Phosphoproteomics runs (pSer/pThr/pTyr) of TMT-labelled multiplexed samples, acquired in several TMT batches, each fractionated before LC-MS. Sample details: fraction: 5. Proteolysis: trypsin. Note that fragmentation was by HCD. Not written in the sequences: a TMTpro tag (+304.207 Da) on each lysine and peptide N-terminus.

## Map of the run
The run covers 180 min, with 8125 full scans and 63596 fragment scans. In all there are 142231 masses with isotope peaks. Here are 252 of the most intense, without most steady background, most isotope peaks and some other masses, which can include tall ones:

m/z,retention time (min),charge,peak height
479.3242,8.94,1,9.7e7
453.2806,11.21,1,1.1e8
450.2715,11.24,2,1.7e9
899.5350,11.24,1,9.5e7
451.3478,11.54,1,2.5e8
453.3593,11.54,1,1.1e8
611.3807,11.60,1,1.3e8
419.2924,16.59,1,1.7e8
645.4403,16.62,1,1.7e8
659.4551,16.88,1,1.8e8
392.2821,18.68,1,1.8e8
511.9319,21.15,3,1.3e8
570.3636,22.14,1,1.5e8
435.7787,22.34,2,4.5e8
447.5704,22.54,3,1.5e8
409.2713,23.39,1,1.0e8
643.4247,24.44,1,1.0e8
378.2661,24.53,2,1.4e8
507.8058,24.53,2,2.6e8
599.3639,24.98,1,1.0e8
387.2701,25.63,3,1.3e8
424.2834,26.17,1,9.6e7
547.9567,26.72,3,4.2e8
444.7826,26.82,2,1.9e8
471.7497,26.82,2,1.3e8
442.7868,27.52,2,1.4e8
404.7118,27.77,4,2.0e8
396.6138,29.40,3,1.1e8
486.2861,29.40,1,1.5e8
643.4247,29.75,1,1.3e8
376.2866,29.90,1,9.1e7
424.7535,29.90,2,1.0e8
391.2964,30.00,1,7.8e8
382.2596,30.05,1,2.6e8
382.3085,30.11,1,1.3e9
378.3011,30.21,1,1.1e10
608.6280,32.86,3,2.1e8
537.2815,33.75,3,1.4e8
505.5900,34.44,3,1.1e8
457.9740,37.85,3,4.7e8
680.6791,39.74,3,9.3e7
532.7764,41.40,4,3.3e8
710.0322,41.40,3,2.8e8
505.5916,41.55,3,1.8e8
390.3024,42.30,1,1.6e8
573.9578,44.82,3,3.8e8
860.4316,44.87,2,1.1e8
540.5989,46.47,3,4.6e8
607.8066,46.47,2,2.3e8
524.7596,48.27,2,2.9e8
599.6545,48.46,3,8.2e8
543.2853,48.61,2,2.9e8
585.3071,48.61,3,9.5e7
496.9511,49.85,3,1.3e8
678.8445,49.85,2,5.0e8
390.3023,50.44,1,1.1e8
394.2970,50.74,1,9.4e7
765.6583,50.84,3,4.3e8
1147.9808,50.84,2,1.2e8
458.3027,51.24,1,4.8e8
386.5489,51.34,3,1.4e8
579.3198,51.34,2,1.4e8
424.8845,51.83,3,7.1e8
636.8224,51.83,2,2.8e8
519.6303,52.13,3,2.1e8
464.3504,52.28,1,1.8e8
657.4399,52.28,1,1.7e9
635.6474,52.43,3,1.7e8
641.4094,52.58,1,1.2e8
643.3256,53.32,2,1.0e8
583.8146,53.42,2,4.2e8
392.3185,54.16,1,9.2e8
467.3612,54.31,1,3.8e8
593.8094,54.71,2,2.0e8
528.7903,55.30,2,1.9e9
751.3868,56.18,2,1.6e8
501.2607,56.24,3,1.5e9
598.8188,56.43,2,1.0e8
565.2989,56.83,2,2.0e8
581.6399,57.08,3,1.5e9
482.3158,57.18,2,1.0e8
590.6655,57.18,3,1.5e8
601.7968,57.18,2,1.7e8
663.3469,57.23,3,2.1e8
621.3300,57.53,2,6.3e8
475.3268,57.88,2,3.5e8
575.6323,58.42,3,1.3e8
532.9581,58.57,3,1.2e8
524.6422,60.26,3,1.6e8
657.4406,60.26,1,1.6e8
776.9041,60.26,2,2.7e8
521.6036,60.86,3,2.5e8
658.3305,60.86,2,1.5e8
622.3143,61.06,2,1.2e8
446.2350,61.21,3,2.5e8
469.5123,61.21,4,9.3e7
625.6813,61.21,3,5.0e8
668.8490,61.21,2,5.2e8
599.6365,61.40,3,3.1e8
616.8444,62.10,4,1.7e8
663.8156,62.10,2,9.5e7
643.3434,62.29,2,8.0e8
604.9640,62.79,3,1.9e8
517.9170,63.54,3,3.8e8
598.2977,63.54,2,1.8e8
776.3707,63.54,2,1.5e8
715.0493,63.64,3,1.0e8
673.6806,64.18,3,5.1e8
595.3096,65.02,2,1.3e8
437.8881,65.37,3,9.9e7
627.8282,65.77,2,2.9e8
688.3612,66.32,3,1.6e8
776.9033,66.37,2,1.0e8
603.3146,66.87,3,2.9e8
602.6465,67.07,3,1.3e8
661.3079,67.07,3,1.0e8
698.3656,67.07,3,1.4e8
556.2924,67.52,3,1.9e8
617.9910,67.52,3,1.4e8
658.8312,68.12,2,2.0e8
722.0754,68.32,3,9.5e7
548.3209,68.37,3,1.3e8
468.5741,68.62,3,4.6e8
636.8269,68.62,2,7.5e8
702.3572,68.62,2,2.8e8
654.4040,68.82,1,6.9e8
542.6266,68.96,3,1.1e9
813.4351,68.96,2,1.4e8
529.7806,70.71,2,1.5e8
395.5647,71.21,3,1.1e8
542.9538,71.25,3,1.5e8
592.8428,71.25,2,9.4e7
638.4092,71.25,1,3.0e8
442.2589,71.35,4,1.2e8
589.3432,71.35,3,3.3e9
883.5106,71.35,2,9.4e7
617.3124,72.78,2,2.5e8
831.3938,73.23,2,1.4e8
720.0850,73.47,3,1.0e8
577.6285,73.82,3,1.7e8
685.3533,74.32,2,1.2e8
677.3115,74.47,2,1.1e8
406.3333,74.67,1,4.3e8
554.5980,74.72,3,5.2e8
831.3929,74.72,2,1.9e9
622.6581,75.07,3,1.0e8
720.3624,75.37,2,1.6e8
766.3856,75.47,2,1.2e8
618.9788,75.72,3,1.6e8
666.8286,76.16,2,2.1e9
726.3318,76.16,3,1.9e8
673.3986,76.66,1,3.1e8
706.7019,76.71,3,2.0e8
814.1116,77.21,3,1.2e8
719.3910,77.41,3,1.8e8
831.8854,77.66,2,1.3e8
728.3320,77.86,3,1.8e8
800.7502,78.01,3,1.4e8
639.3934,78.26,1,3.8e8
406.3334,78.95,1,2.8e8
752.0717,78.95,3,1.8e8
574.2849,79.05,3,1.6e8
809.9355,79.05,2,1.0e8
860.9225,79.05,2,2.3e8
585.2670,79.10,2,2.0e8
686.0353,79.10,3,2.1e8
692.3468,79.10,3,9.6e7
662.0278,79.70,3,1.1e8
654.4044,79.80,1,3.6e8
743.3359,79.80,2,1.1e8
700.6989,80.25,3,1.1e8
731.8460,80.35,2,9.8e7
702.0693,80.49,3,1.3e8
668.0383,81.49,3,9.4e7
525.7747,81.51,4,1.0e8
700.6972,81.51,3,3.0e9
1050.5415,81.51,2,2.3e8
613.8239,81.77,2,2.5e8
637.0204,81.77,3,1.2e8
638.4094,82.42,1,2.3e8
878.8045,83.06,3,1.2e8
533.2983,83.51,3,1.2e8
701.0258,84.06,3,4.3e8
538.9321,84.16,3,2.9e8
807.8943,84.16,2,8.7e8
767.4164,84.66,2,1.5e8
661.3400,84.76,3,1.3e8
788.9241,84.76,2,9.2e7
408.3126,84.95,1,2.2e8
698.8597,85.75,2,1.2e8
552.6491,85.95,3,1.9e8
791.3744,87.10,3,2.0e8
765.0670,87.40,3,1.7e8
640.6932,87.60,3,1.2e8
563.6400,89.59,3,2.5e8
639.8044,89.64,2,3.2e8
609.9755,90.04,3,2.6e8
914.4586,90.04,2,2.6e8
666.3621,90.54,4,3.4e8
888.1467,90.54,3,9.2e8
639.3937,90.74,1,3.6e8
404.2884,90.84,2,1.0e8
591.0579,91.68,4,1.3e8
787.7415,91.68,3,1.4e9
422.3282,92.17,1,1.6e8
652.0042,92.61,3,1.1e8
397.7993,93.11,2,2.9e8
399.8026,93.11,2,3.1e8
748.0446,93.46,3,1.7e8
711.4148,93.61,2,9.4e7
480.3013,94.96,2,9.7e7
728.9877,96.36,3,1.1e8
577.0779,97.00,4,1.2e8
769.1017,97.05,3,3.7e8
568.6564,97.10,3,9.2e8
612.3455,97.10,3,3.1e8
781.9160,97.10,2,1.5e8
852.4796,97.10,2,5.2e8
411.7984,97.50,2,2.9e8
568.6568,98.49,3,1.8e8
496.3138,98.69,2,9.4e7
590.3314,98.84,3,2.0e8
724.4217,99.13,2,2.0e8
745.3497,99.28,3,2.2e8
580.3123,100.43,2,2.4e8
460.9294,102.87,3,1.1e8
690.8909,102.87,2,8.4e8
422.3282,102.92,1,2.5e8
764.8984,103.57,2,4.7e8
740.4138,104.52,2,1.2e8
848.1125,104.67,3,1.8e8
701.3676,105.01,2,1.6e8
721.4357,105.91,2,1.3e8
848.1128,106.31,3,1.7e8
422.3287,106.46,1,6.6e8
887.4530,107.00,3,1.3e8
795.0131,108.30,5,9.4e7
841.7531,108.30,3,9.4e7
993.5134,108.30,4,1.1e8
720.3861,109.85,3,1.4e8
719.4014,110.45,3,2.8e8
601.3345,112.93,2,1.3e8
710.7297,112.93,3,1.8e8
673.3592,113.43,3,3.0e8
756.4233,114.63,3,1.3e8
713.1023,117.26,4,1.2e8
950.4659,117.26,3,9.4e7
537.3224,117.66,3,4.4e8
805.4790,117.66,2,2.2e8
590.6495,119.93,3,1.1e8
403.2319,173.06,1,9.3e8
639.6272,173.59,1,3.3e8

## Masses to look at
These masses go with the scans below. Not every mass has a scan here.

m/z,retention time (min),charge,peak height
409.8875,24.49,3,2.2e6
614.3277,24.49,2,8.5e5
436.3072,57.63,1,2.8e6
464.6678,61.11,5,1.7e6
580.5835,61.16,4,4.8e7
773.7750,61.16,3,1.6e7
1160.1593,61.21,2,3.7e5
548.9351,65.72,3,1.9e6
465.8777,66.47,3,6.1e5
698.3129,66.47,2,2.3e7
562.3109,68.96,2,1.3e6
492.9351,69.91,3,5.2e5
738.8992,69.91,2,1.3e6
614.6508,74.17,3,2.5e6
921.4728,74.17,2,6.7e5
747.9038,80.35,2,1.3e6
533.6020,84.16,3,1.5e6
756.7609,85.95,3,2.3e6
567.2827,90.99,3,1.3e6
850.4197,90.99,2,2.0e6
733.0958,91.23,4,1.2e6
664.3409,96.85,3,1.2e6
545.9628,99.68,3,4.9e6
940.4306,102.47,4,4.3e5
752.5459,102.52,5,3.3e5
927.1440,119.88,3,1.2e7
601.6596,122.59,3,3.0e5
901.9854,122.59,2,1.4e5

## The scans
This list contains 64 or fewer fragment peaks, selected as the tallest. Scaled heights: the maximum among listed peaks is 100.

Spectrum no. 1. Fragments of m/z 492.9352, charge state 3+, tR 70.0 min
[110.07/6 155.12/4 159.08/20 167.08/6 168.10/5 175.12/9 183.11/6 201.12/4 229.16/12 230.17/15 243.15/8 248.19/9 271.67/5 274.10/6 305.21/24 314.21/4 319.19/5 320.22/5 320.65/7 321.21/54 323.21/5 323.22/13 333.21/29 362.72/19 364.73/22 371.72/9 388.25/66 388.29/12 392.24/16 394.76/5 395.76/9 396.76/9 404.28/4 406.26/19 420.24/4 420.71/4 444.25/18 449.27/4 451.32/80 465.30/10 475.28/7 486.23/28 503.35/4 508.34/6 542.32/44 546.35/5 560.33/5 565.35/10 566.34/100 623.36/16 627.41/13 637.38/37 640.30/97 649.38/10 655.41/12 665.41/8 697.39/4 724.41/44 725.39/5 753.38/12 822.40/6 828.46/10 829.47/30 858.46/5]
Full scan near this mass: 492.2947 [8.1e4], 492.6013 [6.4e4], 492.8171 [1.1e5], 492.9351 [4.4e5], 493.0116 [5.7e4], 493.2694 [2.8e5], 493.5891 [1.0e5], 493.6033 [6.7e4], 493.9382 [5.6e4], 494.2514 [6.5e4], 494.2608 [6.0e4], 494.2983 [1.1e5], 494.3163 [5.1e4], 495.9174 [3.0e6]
Candidate: T(+79.97)PGLSADK (confidence 99%)
Peaks accounted for:
mz,ion
451.32,y1
566.34,y2
637.38,y3
319.19,y3²⁺
724.41,y4
486.23,b1
640.30,b3
753.38,b4
542.32,b3-H3PO4
655.41,b4-H3PO4
822.40,b5-H2O
725.39,a4
159.08,internal SA
183.11,internal LS-H2O
201.12,internal LS
274.10,internal SAD
305.21,intact tag

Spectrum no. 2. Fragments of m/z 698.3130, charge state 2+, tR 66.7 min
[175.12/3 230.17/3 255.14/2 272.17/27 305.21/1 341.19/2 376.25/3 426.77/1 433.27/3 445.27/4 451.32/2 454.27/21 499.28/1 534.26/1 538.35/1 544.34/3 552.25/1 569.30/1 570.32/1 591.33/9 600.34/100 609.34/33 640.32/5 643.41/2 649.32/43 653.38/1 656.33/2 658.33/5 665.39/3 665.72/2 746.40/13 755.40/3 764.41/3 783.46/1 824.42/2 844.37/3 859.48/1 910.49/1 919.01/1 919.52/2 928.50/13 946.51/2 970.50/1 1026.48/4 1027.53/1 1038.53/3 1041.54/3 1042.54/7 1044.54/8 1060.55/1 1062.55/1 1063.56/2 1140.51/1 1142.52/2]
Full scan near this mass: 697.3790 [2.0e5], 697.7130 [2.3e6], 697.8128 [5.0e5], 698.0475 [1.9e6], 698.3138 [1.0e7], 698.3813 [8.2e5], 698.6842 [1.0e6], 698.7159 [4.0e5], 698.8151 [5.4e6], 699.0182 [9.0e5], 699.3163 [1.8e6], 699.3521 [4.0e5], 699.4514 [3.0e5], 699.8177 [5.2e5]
Candidate: AS(+79.97)VSDLS(+79.97)PR (confidence 99%)
Peaks accounted for:
mz,ion
175.12,y1
272.17,y2
552.25,y4
376.25,b1
844.37,b5
255.14,y2-NH3
341.19,y3-H3PO4
454.27,y4-H3PO4
569.30,y5-H3PO4
656.33,y6-H3PO4
755.40,y7-H3PO4
445.27,b2-H3PO4
544.34,b3-H3PO4
746.40,b5-H3PO4
859.48,b6-H3PO4
1026.48,b7-H3PO4
649.32,p-H3PO4²⁺
305.21,intact tag

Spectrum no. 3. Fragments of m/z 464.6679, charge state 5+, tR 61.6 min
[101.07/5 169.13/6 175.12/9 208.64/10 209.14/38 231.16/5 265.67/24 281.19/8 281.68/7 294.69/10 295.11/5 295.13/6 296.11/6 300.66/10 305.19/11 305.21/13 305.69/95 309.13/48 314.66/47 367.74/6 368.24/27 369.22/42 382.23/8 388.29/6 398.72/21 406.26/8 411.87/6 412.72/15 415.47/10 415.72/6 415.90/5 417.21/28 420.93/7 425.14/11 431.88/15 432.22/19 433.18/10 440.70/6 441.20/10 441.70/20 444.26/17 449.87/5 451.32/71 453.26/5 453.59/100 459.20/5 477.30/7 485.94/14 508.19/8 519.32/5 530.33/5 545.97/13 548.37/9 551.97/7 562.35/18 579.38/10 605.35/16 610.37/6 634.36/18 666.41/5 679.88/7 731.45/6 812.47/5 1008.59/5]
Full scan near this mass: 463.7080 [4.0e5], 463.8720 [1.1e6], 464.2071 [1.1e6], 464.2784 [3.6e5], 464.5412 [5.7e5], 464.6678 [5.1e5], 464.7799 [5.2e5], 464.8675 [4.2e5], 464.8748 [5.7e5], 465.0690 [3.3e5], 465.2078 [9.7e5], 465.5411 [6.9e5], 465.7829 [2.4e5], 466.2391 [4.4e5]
Candidate: RS(+79.97)PVPARPLPPTSQK (confidence 99%)
Peaks accounted for:
mz,ion
451.32,y1
579.38,y2
666.41,y3
231.16,b1²⁺
314.66,b2²⁺
412.72,b4²⁺
415.90,b8³⁺
679.88,b9²⁺
453.59,b9³⁺
485.94,b10³⁺
551.97,b12³⁺
562.35,y2-NH3
281.68,y2-NH3²⁺
530.33,b2-H3PO4
265.67,b2-H3PO4²⁺
101.07,immonium Q
305.21,intact tag

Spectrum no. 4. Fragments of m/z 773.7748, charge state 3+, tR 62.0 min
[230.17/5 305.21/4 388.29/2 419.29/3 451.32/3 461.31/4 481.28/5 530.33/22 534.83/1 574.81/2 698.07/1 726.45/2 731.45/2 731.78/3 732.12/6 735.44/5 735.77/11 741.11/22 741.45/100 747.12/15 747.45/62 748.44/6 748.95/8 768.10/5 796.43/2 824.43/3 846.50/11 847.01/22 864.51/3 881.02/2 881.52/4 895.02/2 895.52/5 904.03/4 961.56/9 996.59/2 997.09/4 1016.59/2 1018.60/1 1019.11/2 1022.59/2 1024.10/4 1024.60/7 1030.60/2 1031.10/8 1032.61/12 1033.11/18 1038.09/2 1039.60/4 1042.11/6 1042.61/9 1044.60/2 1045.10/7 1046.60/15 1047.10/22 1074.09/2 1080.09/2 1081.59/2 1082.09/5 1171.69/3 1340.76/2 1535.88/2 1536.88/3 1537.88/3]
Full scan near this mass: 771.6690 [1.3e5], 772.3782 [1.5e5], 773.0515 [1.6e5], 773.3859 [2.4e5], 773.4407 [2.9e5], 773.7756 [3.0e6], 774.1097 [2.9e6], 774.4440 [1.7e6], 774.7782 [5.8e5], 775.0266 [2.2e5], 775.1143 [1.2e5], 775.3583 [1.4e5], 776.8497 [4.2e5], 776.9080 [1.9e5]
Candidate: RS(+79.97)PVPARPLPPTSQK (confidence 98%)
Peaks accounted for:
mz,ion
451.32,y1
864.51,y5
961.56,y6
481.28,y6²⁺
1171.69,y8
748.44,y11²⁺
846.50,y13²⁺
461.31,b1
824.43,b4
574.81,b7²⁺
881.02,y14-H3PO4²⁺
530.33,b2-H3PO4
796.43,a4
741.11,p-H3PO4³⁺
768.10,p-NH3³⁺
305.21,intact tag
748.95,y11²⁺ iso1
847.01,y13²⁺ iso1

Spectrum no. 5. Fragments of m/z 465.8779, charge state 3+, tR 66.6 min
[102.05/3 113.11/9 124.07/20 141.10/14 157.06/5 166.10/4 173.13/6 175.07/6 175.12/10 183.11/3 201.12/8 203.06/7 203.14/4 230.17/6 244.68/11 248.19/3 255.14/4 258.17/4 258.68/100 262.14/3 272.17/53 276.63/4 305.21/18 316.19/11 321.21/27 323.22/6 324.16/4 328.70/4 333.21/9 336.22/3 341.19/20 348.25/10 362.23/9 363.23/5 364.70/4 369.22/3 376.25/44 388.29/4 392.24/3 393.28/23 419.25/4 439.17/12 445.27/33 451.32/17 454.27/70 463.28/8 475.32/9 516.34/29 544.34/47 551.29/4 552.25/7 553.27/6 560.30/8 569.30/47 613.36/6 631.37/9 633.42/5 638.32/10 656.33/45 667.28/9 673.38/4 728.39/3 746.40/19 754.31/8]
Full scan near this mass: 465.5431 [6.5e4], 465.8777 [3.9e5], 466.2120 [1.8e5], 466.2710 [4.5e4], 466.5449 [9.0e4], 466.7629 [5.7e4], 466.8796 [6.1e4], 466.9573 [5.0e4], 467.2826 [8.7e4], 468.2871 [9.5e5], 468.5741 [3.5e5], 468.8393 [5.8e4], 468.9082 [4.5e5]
The same neutral mass as scan 2, at another charge and at about the same time. Recurring here: that scan's b1, y1, y2 and y4.
Candidate: AS(+79.97)VSDLS(+79.97)PR (confidence 95%)
Peaks accounted for:
mz,ion
175.12,y1
272.17,y2
439.17,y3
552.25,y4
276.63,y4²⁺
667.28,y5
754.31,y6
376.25,b1
255.14,y2-NH3
341.19,y3-H3PO4
454.27,y4-H3PO4
569.30,y5-H3PO4
656.33,y6-H3PO4
445.27,b2-H3PO4
544.34,b3-H3PO4
631.37,b4-H3PO4
746.40,b5-H3PO4
348.25,a1
175.07,internal SD-CO
203.06,internal SD
305.21,intact tag

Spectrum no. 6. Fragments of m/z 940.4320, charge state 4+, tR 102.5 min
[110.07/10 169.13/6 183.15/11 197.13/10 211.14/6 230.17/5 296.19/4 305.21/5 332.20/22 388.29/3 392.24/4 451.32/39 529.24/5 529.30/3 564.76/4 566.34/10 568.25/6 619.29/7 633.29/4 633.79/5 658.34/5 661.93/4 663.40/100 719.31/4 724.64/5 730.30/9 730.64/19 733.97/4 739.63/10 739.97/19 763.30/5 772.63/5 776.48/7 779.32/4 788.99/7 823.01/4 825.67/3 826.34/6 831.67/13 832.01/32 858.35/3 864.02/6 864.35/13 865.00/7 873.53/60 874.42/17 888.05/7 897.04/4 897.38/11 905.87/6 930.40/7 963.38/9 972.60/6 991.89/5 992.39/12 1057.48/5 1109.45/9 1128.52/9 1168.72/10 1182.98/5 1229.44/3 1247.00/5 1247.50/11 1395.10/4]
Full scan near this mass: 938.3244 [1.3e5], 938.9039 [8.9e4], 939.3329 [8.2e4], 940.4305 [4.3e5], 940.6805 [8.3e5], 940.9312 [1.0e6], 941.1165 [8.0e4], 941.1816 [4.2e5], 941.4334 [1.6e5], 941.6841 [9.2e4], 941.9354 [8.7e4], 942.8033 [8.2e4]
Candidate: SHETDGGS(+79.97)AHGDEEDDGPHFEPVVPLPDK (confidence 90%)
Peaks accounted for:
mz,ion
451.32,y1
566.34,y2
663.40,y3
332.20,y3²⁺
776.48,y4
873.53,y5
972.60,y6
1168.72,y8
392.24,b1
529.30,b2
658.34,b3
874.42,b5
1057.48,b8-H3PO4
529.24,b8-H3PO4²⁺
1128.52,b9-H3PO4
564.76,b9-H3PO4²⁺
633.29,b10-H3PO4²⁺
719.31,b12-H3PO4²⁺
905.87,b15-H3PO4²⁺
963.38,b16-H3PO4²⁺
991.89,b17-H3PO4²⁺
1247.00,b21-H3PO4²⁺
169.13,internal PV-CO
183.15,internal PL-CO
197.13,internal PV
211.14,internal PL
296.19,internal PVV
110.07,immonium H
305.21,intact tag
633.79,b10-H3PO4²⁺ iso1
992.39,b17-H3PO4²⁺ iso1
1247.50,b21-H3PO4²⁺ iso1

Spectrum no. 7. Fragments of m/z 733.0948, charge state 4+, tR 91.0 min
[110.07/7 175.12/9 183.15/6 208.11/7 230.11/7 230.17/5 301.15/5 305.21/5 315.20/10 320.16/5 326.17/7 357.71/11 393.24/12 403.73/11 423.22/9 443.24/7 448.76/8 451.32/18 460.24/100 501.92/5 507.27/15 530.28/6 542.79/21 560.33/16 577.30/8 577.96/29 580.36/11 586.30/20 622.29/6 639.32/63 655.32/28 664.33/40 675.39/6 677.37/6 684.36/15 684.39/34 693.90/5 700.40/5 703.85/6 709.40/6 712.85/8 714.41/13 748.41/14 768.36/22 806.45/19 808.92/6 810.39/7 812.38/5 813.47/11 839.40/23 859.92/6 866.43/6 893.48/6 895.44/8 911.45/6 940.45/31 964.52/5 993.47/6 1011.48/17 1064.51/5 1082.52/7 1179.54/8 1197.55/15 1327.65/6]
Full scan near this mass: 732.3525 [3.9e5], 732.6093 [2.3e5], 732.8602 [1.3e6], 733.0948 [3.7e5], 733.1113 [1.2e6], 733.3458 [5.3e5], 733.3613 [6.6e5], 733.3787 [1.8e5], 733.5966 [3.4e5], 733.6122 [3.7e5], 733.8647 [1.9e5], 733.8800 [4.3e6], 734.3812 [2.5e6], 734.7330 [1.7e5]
Candidate: ETAAAHQASSS(+79.97)PPIDAATAEPYGFR (confidence 65%); ETAAAHQASS(+79.97)SPPIDAATAEPYGFR (confidence 20%); ETAAAHQAS(+79.97)SSPPIDAATAEPYGFR (confidence 10%)
Same sequence; the site is what is uncertain.
Peaks accounted for, assuming the first:
mz,ion
175.12,y1
639.32,y5
320.16,y5²⁺
768.36,y6
839.40,y7
940.45,y8
1011.48,y9
1082.52,y10
1197.55,y11
677.37,b4
748.41,b5
443.24,b6²⁺
507.27,b7²⁺
542.79,b8²⁺
586.30,b9²⁺
622.29,y5-NH3
993.47,y9-H2O
1064.51,y10-H2O
1179.54,y11-H2O
577.30,b9-H2O²⁺
1327.65,b11-H3PO4
664.33,b11-H3PO4²⁺
712.85,b12-H3PO4²⁺
326.17,internal PID
423.22,internal PPID
110.07,immonium H
305.21,intact tag

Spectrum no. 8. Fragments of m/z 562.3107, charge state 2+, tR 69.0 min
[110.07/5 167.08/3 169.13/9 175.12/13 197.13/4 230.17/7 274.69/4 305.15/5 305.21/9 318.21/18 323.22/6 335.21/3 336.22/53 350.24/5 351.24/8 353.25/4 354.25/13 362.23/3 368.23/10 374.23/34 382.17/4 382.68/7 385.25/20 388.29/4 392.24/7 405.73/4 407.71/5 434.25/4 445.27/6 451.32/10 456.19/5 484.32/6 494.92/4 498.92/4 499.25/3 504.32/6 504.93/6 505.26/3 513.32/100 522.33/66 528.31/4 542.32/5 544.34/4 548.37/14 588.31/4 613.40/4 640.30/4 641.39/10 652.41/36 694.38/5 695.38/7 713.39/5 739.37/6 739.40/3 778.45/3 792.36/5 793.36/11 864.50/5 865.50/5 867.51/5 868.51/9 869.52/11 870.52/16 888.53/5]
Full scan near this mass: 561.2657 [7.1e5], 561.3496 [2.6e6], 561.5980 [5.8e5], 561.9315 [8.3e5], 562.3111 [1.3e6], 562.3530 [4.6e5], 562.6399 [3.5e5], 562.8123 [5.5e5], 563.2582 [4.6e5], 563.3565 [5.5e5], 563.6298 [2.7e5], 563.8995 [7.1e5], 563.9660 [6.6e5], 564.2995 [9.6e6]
Candidate: S(+79.97)PAVPLR (confidence 55%)
Peaks accounted for:
mz,ion
175.12,y1
385.25,y3
484.32,y4
652.41,y6
640.30,b3
739.37,b4
368.23,y3-NH3
542.32,b3-H3PO4
641.39,b4-H3PO4
513.32,p-H3PO4²⁺
305.21,intact tag

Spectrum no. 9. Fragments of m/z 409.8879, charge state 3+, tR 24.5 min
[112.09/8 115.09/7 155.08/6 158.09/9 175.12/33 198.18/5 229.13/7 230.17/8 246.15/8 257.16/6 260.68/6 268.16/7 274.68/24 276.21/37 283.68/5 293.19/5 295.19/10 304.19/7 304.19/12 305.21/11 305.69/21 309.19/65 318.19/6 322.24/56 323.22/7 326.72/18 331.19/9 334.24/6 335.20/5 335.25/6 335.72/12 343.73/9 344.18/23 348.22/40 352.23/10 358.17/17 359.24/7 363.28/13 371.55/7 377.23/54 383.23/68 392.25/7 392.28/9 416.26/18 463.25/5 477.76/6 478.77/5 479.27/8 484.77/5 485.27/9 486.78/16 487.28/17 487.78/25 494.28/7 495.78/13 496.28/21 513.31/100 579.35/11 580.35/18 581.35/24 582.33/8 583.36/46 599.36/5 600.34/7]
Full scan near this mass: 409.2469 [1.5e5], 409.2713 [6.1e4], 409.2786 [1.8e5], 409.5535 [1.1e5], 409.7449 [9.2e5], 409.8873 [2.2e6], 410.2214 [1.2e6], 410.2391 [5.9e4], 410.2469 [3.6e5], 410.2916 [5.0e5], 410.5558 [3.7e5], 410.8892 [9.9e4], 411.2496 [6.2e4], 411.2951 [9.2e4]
Candidate: SRS(+79.97)PGLAR (confidence 98%)
Peaks accounted for:
mz,ion
175.12,y1
246.15,y2
359.24,y3
416.26,y4
513.31,y5
257.16,y5²⁺
392.25,b1
274.68,b2²⁺
358.17,b3²⁺
158.09,y1-NH3
229.13,y2-NH3
496.28,y5-NH3
582.33,y6-H3PO4
309.19,b3-H3PO4²⁺
377.23,p-H3PO4³⁺
268.16,internal PGL
112.09,immonium R-NH3
305.21,intact tag

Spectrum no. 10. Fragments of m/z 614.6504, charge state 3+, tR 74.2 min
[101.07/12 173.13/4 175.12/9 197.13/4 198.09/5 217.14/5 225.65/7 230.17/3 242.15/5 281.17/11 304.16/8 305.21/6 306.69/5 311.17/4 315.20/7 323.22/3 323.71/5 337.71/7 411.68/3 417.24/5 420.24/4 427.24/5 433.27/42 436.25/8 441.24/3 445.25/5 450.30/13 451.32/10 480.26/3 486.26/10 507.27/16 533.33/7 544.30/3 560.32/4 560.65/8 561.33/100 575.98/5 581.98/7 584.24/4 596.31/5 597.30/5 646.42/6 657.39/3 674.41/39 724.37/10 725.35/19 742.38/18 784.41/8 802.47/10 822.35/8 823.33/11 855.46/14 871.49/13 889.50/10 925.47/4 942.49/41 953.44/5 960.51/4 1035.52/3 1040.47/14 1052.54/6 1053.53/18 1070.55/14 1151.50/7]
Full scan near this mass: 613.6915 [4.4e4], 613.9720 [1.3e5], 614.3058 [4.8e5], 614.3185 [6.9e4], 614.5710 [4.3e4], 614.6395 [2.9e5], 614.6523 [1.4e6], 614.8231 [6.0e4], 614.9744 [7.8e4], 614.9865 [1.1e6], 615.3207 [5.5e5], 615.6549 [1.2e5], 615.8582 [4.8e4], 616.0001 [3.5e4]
Candidate: QQIQSIQQS(+79.97)IER (confidence 99%)
Peaks accounted for:
mz,ion
175.12,y1
304.16,y2
417.24,y3
584.24,y4
953.44,y7
1040.47,y8
433.27,b1
561.33,b2
674.41,b3
802.47,b4
889.50,b5
486.26,y4-H3PO4
742.38,y6-H3PO4
822.35,y6-H2O
823.33,y6-NH3
411.68,y6-H2O²⁺
855.46,y7-H3PO4
942.49,y8-H3PO4
1070.55,y9-H3PO4
1151.50,y9-NH3
544.30,b2-NH3
657.39,b3-NH3
871.49,b5-H2O
533.33,a2
646.42,a3
242.15,internal QI
101.07,immonium Q
305.21,intact tag

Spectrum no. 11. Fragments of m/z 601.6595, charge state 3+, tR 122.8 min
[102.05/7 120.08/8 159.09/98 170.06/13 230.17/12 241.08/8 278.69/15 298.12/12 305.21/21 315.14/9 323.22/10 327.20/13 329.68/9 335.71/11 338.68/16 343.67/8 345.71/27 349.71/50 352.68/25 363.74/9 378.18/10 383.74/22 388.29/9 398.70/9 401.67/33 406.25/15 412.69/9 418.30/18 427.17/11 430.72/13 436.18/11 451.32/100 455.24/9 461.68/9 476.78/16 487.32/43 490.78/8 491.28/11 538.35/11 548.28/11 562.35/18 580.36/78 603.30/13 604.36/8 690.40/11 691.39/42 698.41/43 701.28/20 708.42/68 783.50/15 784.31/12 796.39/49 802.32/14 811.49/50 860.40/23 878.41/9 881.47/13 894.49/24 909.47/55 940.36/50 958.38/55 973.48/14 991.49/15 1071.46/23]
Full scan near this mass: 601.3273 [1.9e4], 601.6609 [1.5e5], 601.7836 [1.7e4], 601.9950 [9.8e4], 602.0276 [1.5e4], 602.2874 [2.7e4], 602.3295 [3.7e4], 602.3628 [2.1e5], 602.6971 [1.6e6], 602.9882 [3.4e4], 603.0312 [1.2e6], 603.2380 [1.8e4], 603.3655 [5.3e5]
Candidate: LS(+79.97)PNLWQEK (confidence 99%)
Peaks accounted for:
mz,ion
451.32,y1
580.36,y2
708.42,y3
894.49,y4
418.30,b1
796.39,b4
909.47,b5
562.35,y2-H2O
690.40,y3-H2O
691.39,y3-NH3
345.71,y3-H2O²⁺
487.32,b2-H3PO4
698.41,b4-H3PO4
811.49,b5-H3PO4
881.47,a5
315.14,internal WQ
102.05,immonium E
159.09,immonium W
305.21,intact tag

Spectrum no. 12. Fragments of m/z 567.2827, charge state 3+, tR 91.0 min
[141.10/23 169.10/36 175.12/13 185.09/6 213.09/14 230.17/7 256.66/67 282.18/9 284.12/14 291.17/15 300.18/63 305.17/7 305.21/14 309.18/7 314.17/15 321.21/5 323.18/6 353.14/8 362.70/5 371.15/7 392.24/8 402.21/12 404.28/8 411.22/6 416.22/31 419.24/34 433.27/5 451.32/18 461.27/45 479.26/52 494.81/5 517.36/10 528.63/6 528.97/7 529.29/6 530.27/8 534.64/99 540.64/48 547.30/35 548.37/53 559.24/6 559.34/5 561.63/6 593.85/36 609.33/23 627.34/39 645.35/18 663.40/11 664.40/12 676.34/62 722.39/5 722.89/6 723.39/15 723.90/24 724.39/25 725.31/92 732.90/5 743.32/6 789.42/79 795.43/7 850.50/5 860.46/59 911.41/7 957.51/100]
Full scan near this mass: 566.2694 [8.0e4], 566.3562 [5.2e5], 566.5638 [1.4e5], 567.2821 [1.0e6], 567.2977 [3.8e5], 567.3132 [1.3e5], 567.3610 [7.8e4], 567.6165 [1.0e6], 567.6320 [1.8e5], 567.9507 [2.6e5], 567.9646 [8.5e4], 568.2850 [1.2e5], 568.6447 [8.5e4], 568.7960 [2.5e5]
Candidate: SS(+79.97)PSPALEQPFR (confidence 98%)
Peaks accounted for:
mz,ion
175.12,y1
419.24,y3
547.30,y4
676.34,y5
789.42,y6
860.46,y7
957.51,y8
479.26,y8²⁺
392.24,b1
559.24,b2
743.32,b4
911.41,b6
402.21,y3-NH3
529.29,y4-H2O
530.27,y4-NH3
461.27,b2-H3PO4
645.35,b4-H3PO4
725.31,b4-H2O
141.10,internal PA-CO
169.10,internal PA
185.09,internal PS
282.18,internal PAL
411.22,internal PALE
305.21,intact tag

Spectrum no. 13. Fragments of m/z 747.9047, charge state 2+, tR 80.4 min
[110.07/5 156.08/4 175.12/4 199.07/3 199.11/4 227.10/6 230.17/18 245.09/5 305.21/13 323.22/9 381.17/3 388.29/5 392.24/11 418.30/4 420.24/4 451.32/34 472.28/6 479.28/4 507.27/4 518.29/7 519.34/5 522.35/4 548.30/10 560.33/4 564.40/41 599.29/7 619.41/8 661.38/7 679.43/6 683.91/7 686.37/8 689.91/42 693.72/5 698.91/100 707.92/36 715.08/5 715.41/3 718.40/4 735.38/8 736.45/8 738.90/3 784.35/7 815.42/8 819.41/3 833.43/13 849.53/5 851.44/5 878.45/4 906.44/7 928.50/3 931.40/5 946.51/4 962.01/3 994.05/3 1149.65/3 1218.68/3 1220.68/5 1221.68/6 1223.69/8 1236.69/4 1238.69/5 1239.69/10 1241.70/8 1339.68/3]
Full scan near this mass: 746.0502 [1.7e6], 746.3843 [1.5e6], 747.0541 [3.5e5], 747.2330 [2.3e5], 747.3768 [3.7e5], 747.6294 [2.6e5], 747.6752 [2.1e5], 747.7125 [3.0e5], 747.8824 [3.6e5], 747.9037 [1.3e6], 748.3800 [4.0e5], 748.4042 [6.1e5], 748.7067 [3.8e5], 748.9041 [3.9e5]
Candidate: SLGSS(+79.97)DLK (confidence 50%); SLGS(+79.97)SDLK (confidence 40%)
Same sequence; the site is what is uncertain.
Peaks accounted for, assuming the first:
mz,ion
451.32,y1
564.40,y2
679.43,y3
392.24,b1
931.40,b6
718.40,b5-H3PO4
833.43,b6-H3PO4
946.51,b7-H3PO4
698.91,p-H3PO4²⁺
738.90,p-H2O²⁺
305.21,intact tag

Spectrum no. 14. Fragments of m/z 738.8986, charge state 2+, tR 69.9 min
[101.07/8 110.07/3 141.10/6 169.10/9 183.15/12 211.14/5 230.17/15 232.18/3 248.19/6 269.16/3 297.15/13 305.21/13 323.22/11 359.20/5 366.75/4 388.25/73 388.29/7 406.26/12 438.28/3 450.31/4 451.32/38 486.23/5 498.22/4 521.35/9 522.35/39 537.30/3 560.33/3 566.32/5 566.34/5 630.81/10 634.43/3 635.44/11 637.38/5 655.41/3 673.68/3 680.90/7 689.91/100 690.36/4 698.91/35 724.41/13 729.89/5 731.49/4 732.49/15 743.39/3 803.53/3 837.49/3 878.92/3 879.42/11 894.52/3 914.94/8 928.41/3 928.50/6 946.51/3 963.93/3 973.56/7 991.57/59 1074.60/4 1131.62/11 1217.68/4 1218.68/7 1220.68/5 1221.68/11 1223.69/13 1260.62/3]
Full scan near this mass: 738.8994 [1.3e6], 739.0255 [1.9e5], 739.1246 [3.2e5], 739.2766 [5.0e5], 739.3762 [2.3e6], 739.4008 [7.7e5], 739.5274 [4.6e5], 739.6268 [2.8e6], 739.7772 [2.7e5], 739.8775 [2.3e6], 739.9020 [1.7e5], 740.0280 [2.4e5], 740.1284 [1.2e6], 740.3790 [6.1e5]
Same neutral mass as scan 1, in a different charge state and at about the same time. Shared peaks include that scan's b1, y1, y2, y3 and y4.
Candidate: T(+79.97)PGLSADK (confidence 99%)
Peaks accounted for:
mz,ion
451.32,y1
566.34,y2
637.38,y3
724.41,y4
837.49,y5
894.52,y6
991.57,y7
486.23,b1
973.56,y7-H2O
655.41,b4-H3PO4
928.50,b7-H3PO4
689.91,p-H3PO4²⁺
729.89,p-H2O²⁺
305.21,intact tag

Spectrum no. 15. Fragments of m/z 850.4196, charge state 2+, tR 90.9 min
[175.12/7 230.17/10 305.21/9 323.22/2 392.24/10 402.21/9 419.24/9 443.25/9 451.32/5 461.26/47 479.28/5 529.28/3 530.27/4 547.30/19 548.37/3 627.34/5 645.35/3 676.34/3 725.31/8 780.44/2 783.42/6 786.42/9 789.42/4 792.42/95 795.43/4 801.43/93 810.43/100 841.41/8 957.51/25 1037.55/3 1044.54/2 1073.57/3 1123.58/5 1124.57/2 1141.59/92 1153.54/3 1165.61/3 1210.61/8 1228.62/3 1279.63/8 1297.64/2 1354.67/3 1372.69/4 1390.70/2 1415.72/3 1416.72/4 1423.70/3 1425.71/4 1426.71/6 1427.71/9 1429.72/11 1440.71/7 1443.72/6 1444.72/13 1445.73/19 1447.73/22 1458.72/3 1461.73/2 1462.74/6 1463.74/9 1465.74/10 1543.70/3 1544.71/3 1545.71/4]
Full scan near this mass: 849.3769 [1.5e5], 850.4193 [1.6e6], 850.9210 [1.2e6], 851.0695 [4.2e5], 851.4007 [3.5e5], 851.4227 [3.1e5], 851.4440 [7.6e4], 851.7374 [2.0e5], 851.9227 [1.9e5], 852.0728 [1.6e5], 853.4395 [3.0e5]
The same neutral mass as scan 12, at another charge and at about the same time. Recurring here: that scan's b1, y1, y3, y4, y5, y6 and y8.
Candidate: SS(+79.97)PSPALEQPFR (confidence 98%)
Peaks accounted for:
mz,ion
175.12,y1
419.24,y3
547.30,y4
676.34,y5
789.42,y6
957.51,y8
1044.54,y9
1141.59,y10
392.24,b1
1153.54,b8
402.21,y3-NH3
529.28,y4-H2O
530.27,y4-NH3
1123.58,y10-H2O
1124.57,y10-NH3
1210.61,y11-H3PO4
461.26,b2-H3PO4
645.35,b4-H3PO4
725.31,b4-H2O
801.43,p-H3PO4²⁺
841.41,p-H2O²⁺
305.21,intact tag

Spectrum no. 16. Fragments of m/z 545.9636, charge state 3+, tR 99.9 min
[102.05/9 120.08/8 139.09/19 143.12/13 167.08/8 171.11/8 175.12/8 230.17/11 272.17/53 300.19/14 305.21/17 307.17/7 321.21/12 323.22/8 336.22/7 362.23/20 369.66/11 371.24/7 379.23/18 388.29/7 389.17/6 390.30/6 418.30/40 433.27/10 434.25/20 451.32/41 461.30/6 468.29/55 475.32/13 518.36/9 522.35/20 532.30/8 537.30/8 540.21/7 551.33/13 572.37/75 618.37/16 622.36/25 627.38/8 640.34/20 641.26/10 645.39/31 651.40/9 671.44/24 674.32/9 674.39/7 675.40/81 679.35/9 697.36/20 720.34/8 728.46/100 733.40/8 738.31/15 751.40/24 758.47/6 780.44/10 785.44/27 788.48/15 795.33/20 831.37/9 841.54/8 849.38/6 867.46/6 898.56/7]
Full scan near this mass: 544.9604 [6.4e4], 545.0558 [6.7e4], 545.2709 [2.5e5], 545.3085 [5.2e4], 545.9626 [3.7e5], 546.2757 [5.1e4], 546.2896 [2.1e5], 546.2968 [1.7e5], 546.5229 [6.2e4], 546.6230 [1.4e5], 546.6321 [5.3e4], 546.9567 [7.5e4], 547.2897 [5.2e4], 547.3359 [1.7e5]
Candidate: GPLVGIGPTST(+79.97)PR (confidence 80%); GPLVGIGPTS(+79.97)TPR (confidence 20%)
Same sequence; the site is what is uncertain.
Peaks accounted for, assuming the first:
mz,ion
175.12,y1
272.17,y2
540.21,y4
641.26,y5
738.31,y6
369.66,y6²⁺
795.33,y7
362.23,b1
572.37,b3
671.44,b4
728.46,b5
841.54,b6
898.56,b7
640.34,y6-H3PO4
697.36,y7-H3PO4
389.17,y7-H2O²⁺
867.46,y9-H3PO4
305.21,intact tag

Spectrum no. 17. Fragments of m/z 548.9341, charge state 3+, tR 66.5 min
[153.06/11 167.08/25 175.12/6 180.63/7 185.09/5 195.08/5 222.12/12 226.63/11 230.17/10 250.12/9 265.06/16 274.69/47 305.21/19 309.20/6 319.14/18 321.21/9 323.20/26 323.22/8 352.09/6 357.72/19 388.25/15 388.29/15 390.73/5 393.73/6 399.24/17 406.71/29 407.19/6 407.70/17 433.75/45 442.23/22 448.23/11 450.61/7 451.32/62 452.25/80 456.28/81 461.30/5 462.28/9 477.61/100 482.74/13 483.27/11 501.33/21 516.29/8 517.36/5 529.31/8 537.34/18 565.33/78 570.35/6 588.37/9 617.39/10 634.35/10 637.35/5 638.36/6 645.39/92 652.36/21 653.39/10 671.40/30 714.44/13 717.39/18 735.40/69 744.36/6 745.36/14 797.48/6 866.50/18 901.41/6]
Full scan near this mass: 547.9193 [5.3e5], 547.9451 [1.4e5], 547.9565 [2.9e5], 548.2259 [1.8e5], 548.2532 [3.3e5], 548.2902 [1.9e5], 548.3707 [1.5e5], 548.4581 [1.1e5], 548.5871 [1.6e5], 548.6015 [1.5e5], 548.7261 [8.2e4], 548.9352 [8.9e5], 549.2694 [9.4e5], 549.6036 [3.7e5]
Candidate: M(+15.99)IST(+79.97)PS(+79.97)PK (confidence 99%)
Peaks accounted for:
mz,ion
451.32,y1
274.69,y2²⁺
406.71,y4²⁺
452.25,b1
565.33,b2
652.36,b3
617.39,y3-H3PO4
309.20,y3-H3PO4²⁺
714.44,y4-H3PO4
357.72,y4-H3PO4²⁺
448.23,y5-H3PO4²⁺
501.33,b2-CH4SO
588.37,b3-CH4SO
634.35,b3-H2O
735.40,b4-H3PO4
537.34,a2
305.21,intact tag

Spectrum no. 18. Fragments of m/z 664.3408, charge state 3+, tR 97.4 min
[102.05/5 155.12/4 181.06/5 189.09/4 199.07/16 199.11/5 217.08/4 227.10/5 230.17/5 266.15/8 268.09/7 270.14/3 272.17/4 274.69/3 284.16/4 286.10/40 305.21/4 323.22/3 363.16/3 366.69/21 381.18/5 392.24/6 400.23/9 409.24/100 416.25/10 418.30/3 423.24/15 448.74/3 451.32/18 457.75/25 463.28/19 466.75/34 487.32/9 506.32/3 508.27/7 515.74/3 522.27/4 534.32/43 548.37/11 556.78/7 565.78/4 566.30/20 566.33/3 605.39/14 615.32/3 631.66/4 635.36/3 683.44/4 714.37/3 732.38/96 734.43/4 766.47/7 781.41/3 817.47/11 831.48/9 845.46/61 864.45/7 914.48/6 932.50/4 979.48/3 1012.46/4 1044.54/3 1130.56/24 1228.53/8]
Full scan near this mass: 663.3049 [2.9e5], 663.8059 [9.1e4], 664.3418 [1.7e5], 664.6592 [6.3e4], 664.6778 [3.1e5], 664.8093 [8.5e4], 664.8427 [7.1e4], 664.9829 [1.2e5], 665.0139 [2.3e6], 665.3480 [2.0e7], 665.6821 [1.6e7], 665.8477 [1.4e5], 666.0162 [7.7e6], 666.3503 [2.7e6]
Candidate: LS(+79.97)PVT(+79.97)PTPEGPK (confidence 80%); LS(+79.97)PVTPT(+79.97)PEGPK (confidence 5%)
Same sequence; the site is what is uncertain.
Peaks accounted for, assuming the first:
mz,ion
451.32,y1
548.37,y2
274.69,y2²⁺
605.39,y3
734.43,y4
831.48,y5
416.25,y5²⁺
418.30,b1
781.41,b4
487.32,b2-H3PO4
683.44,b4-H3PO4
864.45,b5-H3PO4
102.05,immonium E
305.21,intact tag

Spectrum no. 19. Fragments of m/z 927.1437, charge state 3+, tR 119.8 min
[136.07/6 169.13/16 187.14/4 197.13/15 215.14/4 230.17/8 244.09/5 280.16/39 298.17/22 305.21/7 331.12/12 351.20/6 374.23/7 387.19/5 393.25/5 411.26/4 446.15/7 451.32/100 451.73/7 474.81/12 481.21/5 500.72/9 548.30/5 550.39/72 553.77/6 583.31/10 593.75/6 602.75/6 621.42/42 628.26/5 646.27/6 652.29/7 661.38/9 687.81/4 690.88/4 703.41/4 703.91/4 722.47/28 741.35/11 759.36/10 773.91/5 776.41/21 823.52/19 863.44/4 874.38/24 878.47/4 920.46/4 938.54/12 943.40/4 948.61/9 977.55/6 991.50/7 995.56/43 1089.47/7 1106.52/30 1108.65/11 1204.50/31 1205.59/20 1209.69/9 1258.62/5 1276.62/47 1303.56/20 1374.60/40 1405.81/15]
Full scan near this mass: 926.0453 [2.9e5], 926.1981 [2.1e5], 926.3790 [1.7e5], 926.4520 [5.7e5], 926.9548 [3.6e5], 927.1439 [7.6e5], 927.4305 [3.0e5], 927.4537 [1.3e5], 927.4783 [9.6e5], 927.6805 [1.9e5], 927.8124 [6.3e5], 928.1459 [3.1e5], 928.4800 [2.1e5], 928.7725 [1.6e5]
Candidate: S(+79.97)SSLDSGADVAPVTLGDTTAVK (confidence 80%); SS(+79.97)SLDSGADVAPVTLGDTTAVK (confidence 15%)
Same sequence; the site is what is uncertain.
Peaks accounted for, assuming the first:
mz,ion
451.32,y1
550.39,y2
621.42,y3
722.47,y4
823.52,y5
938.54,y6
995.56,y7
1108.65,y8
1209.69,y9
1405.81,y11
703.41,y11²⁺
646.27,b3
759.36,b4
874.38,b5
1089.47,b8
1204.50,b9
1303.56,b10
1374.60,b11
977.55,y7-H2O
548.30,b3-H3PO4
628.26,b3-H2O
661.38,b4-H3PO4
741.35,b4-H2O
776.41,b5-H3PO4
863.44,b6-H3PO4
943.40,b6-H2O
920.46,b7-H3PO4
991.50,b8-H3PO4
1106.52,b9-H3PO4
1205.59,b10-H3PO4
1276.62,b11-H3PO4
169.13,internal PV-CO
187.14,internal TL-CO
197.13,internal PV
215.14,internal TL
244.09,internal GAD
280.16,internal PVT-H2O
298.17,internal PVT
331.12,internal DSGA
387.19,internal TLGD
411.26,internal PVTL
583.31,internal PVTLGD
305.21,intact tag
703.91,y11²⁺ iso1

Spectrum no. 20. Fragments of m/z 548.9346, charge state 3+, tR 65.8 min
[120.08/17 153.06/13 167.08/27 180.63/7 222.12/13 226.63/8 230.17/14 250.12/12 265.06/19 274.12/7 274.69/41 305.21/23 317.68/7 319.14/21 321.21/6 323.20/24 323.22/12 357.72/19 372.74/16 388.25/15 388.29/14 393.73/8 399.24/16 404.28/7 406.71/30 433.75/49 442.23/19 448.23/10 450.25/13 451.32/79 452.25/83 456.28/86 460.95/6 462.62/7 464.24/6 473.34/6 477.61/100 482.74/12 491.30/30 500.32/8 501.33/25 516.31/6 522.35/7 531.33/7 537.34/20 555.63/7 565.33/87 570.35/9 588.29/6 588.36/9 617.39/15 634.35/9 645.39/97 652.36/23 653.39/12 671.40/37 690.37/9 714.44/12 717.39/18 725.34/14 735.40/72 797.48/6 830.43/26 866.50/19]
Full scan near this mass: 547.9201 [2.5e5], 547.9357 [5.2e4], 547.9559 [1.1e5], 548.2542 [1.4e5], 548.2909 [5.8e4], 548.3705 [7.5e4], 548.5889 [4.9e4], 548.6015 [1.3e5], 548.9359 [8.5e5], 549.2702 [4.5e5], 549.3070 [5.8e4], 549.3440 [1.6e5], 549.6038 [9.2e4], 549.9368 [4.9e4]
The same precursor as scan 17. Recurring here: that scan's b1, b2, b3, y1, y2²⁺ and y4²⁺.
Candidate: M(+15.99)IST(+79.97)PS(+79.97)PK (confidence 95%)
Peaks accounted for:
mz,ion
451.32,y1
274.69,y2²⁺
406.71,y4²⁺
452.25,b1
565.33,b2
652.36,b3
617.39,y3-H3PO4
714.44,y4-H3PO4
357.72,y4-H3PO4²⁺
448.23,y5-H3PO4²⁺
501.33,b2-CH4SO
588.36,b3-CH4SO
634.35,b3-H2O
735.40,b4-H3PO4
537.34,a2
305.21,intact tag

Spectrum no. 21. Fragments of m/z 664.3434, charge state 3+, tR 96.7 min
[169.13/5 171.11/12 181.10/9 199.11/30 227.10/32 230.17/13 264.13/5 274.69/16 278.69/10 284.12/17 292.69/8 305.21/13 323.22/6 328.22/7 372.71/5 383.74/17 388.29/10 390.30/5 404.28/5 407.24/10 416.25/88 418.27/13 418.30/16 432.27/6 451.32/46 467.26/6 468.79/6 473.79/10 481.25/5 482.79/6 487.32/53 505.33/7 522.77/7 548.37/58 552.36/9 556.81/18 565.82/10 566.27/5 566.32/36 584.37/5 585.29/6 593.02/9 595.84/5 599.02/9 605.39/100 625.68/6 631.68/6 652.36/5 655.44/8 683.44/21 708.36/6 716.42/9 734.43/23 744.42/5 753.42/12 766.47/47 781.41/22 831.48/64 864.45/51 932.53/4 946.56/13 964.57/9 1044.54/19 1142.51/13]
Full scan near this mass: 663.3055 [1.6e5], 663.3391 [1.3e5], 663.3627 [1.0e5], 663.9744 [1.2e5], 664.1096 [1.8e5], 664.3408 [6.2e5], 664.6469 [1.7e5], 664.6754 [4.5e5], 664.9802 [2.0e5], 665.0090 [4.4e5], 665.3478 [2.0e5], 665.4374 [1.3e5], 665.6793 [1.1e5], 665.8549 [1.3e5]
Candidate: LS(+79.97)PVT(+79.97)PTPEGPK (confidence 99%)
Peaks accounted for:
mz,ion
451.32,y1
548.37,y2
274.69,y2²⁺
605.39,y3
734.43,y4
831.48,y5
416.25,y5²⁺
932.53,y6
418.30,b1
585.29,b2
781.41,b4
716.42,y4-H2O
407.24,y5-H2O²⁺
556.81,y8-H3PO4²⁺
487.32,b2-H3PO4
584.37,b3-H3PO4
683.44,b4-H3PO4
864.45,b5-H3PO4
1142.51,b7-H2O
390.30,a1
753.42,a4
631.68,p-H3PO4³⁺
171.11,internal PT-CO
181.10,internal PT-H2O
199.11,internal PT
227.10,internal PE
284.12,internal PEG
305.21,intact tag

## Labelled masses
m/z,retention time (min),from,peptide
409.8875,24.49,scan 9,SRS(+79.97)PGLAR
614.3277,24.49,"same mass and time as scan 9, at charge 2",SRS(+79.97)PGLAR
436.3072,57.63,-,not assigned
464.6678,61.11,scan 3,RS(+79.97)PVPARPLPPTSQK
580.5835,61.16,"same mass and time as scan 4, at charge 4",RS(+79.97)PVPARPLPPTSQK
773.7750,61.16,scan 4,RS(+79.97)PVPARPLPPTSQK
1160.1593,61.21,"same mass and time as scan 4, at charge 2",RS(+79.97)PVPARPLPPTSQK
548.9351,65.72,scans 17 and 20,M(+15.99)IST(+79.97)PS(+79.97)PK
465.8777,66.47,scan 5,AS(+79.97)VSDLS(+79.97)PR
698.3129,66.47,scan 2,AS(+79.97)VSDLS(+79.97)PR
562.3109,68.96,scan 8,S(+79.97)PAVPLR (uncertain)
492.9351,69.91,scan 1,T(+79.97)PGLSADK
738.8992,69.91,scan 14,T(+79.97)PGLSADK
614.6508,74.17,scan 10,QQIQSIQQS(+79.97)IER
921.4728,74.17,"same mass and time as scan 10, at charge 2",QQIQSIQQS(+79.97)IER
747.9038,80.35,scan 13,SLGSS(+79.97)DLK (site uncertain)
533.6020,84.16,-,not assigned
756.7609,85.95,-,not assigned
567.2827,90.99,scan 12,SS(+79.97)PSPALEQPFR
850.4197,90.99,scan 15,SS(+79.97)PSPALEQPFR
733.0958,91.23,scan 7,ETAAAHQASSS(+79.97)PPIDAATAEPYGFR (site uncertain)
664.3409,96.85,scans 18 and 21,LS(+79.97)PVT(+79.97)PTPEGPK
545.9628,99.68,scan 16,GPLVGIGPTST(+79.97)PR (site uncertain)
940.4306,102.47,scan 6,SHETDGGS(+79.97)AHGDEEDDGPHFEPVVPLPDK
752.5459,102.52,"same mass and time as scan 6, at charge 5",SHETDGGS(+79.97)AHGDEEDDGPHFEPVVPLPDK
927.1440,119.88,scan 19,S(+79.97)SSLDSGADVAPVTLGDTTAVK (site uncertain)
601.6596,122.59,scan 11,LS(+79.97)PNLWQEK
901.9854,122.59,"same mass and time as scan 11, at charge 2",LS(+79.97)PNLWQEK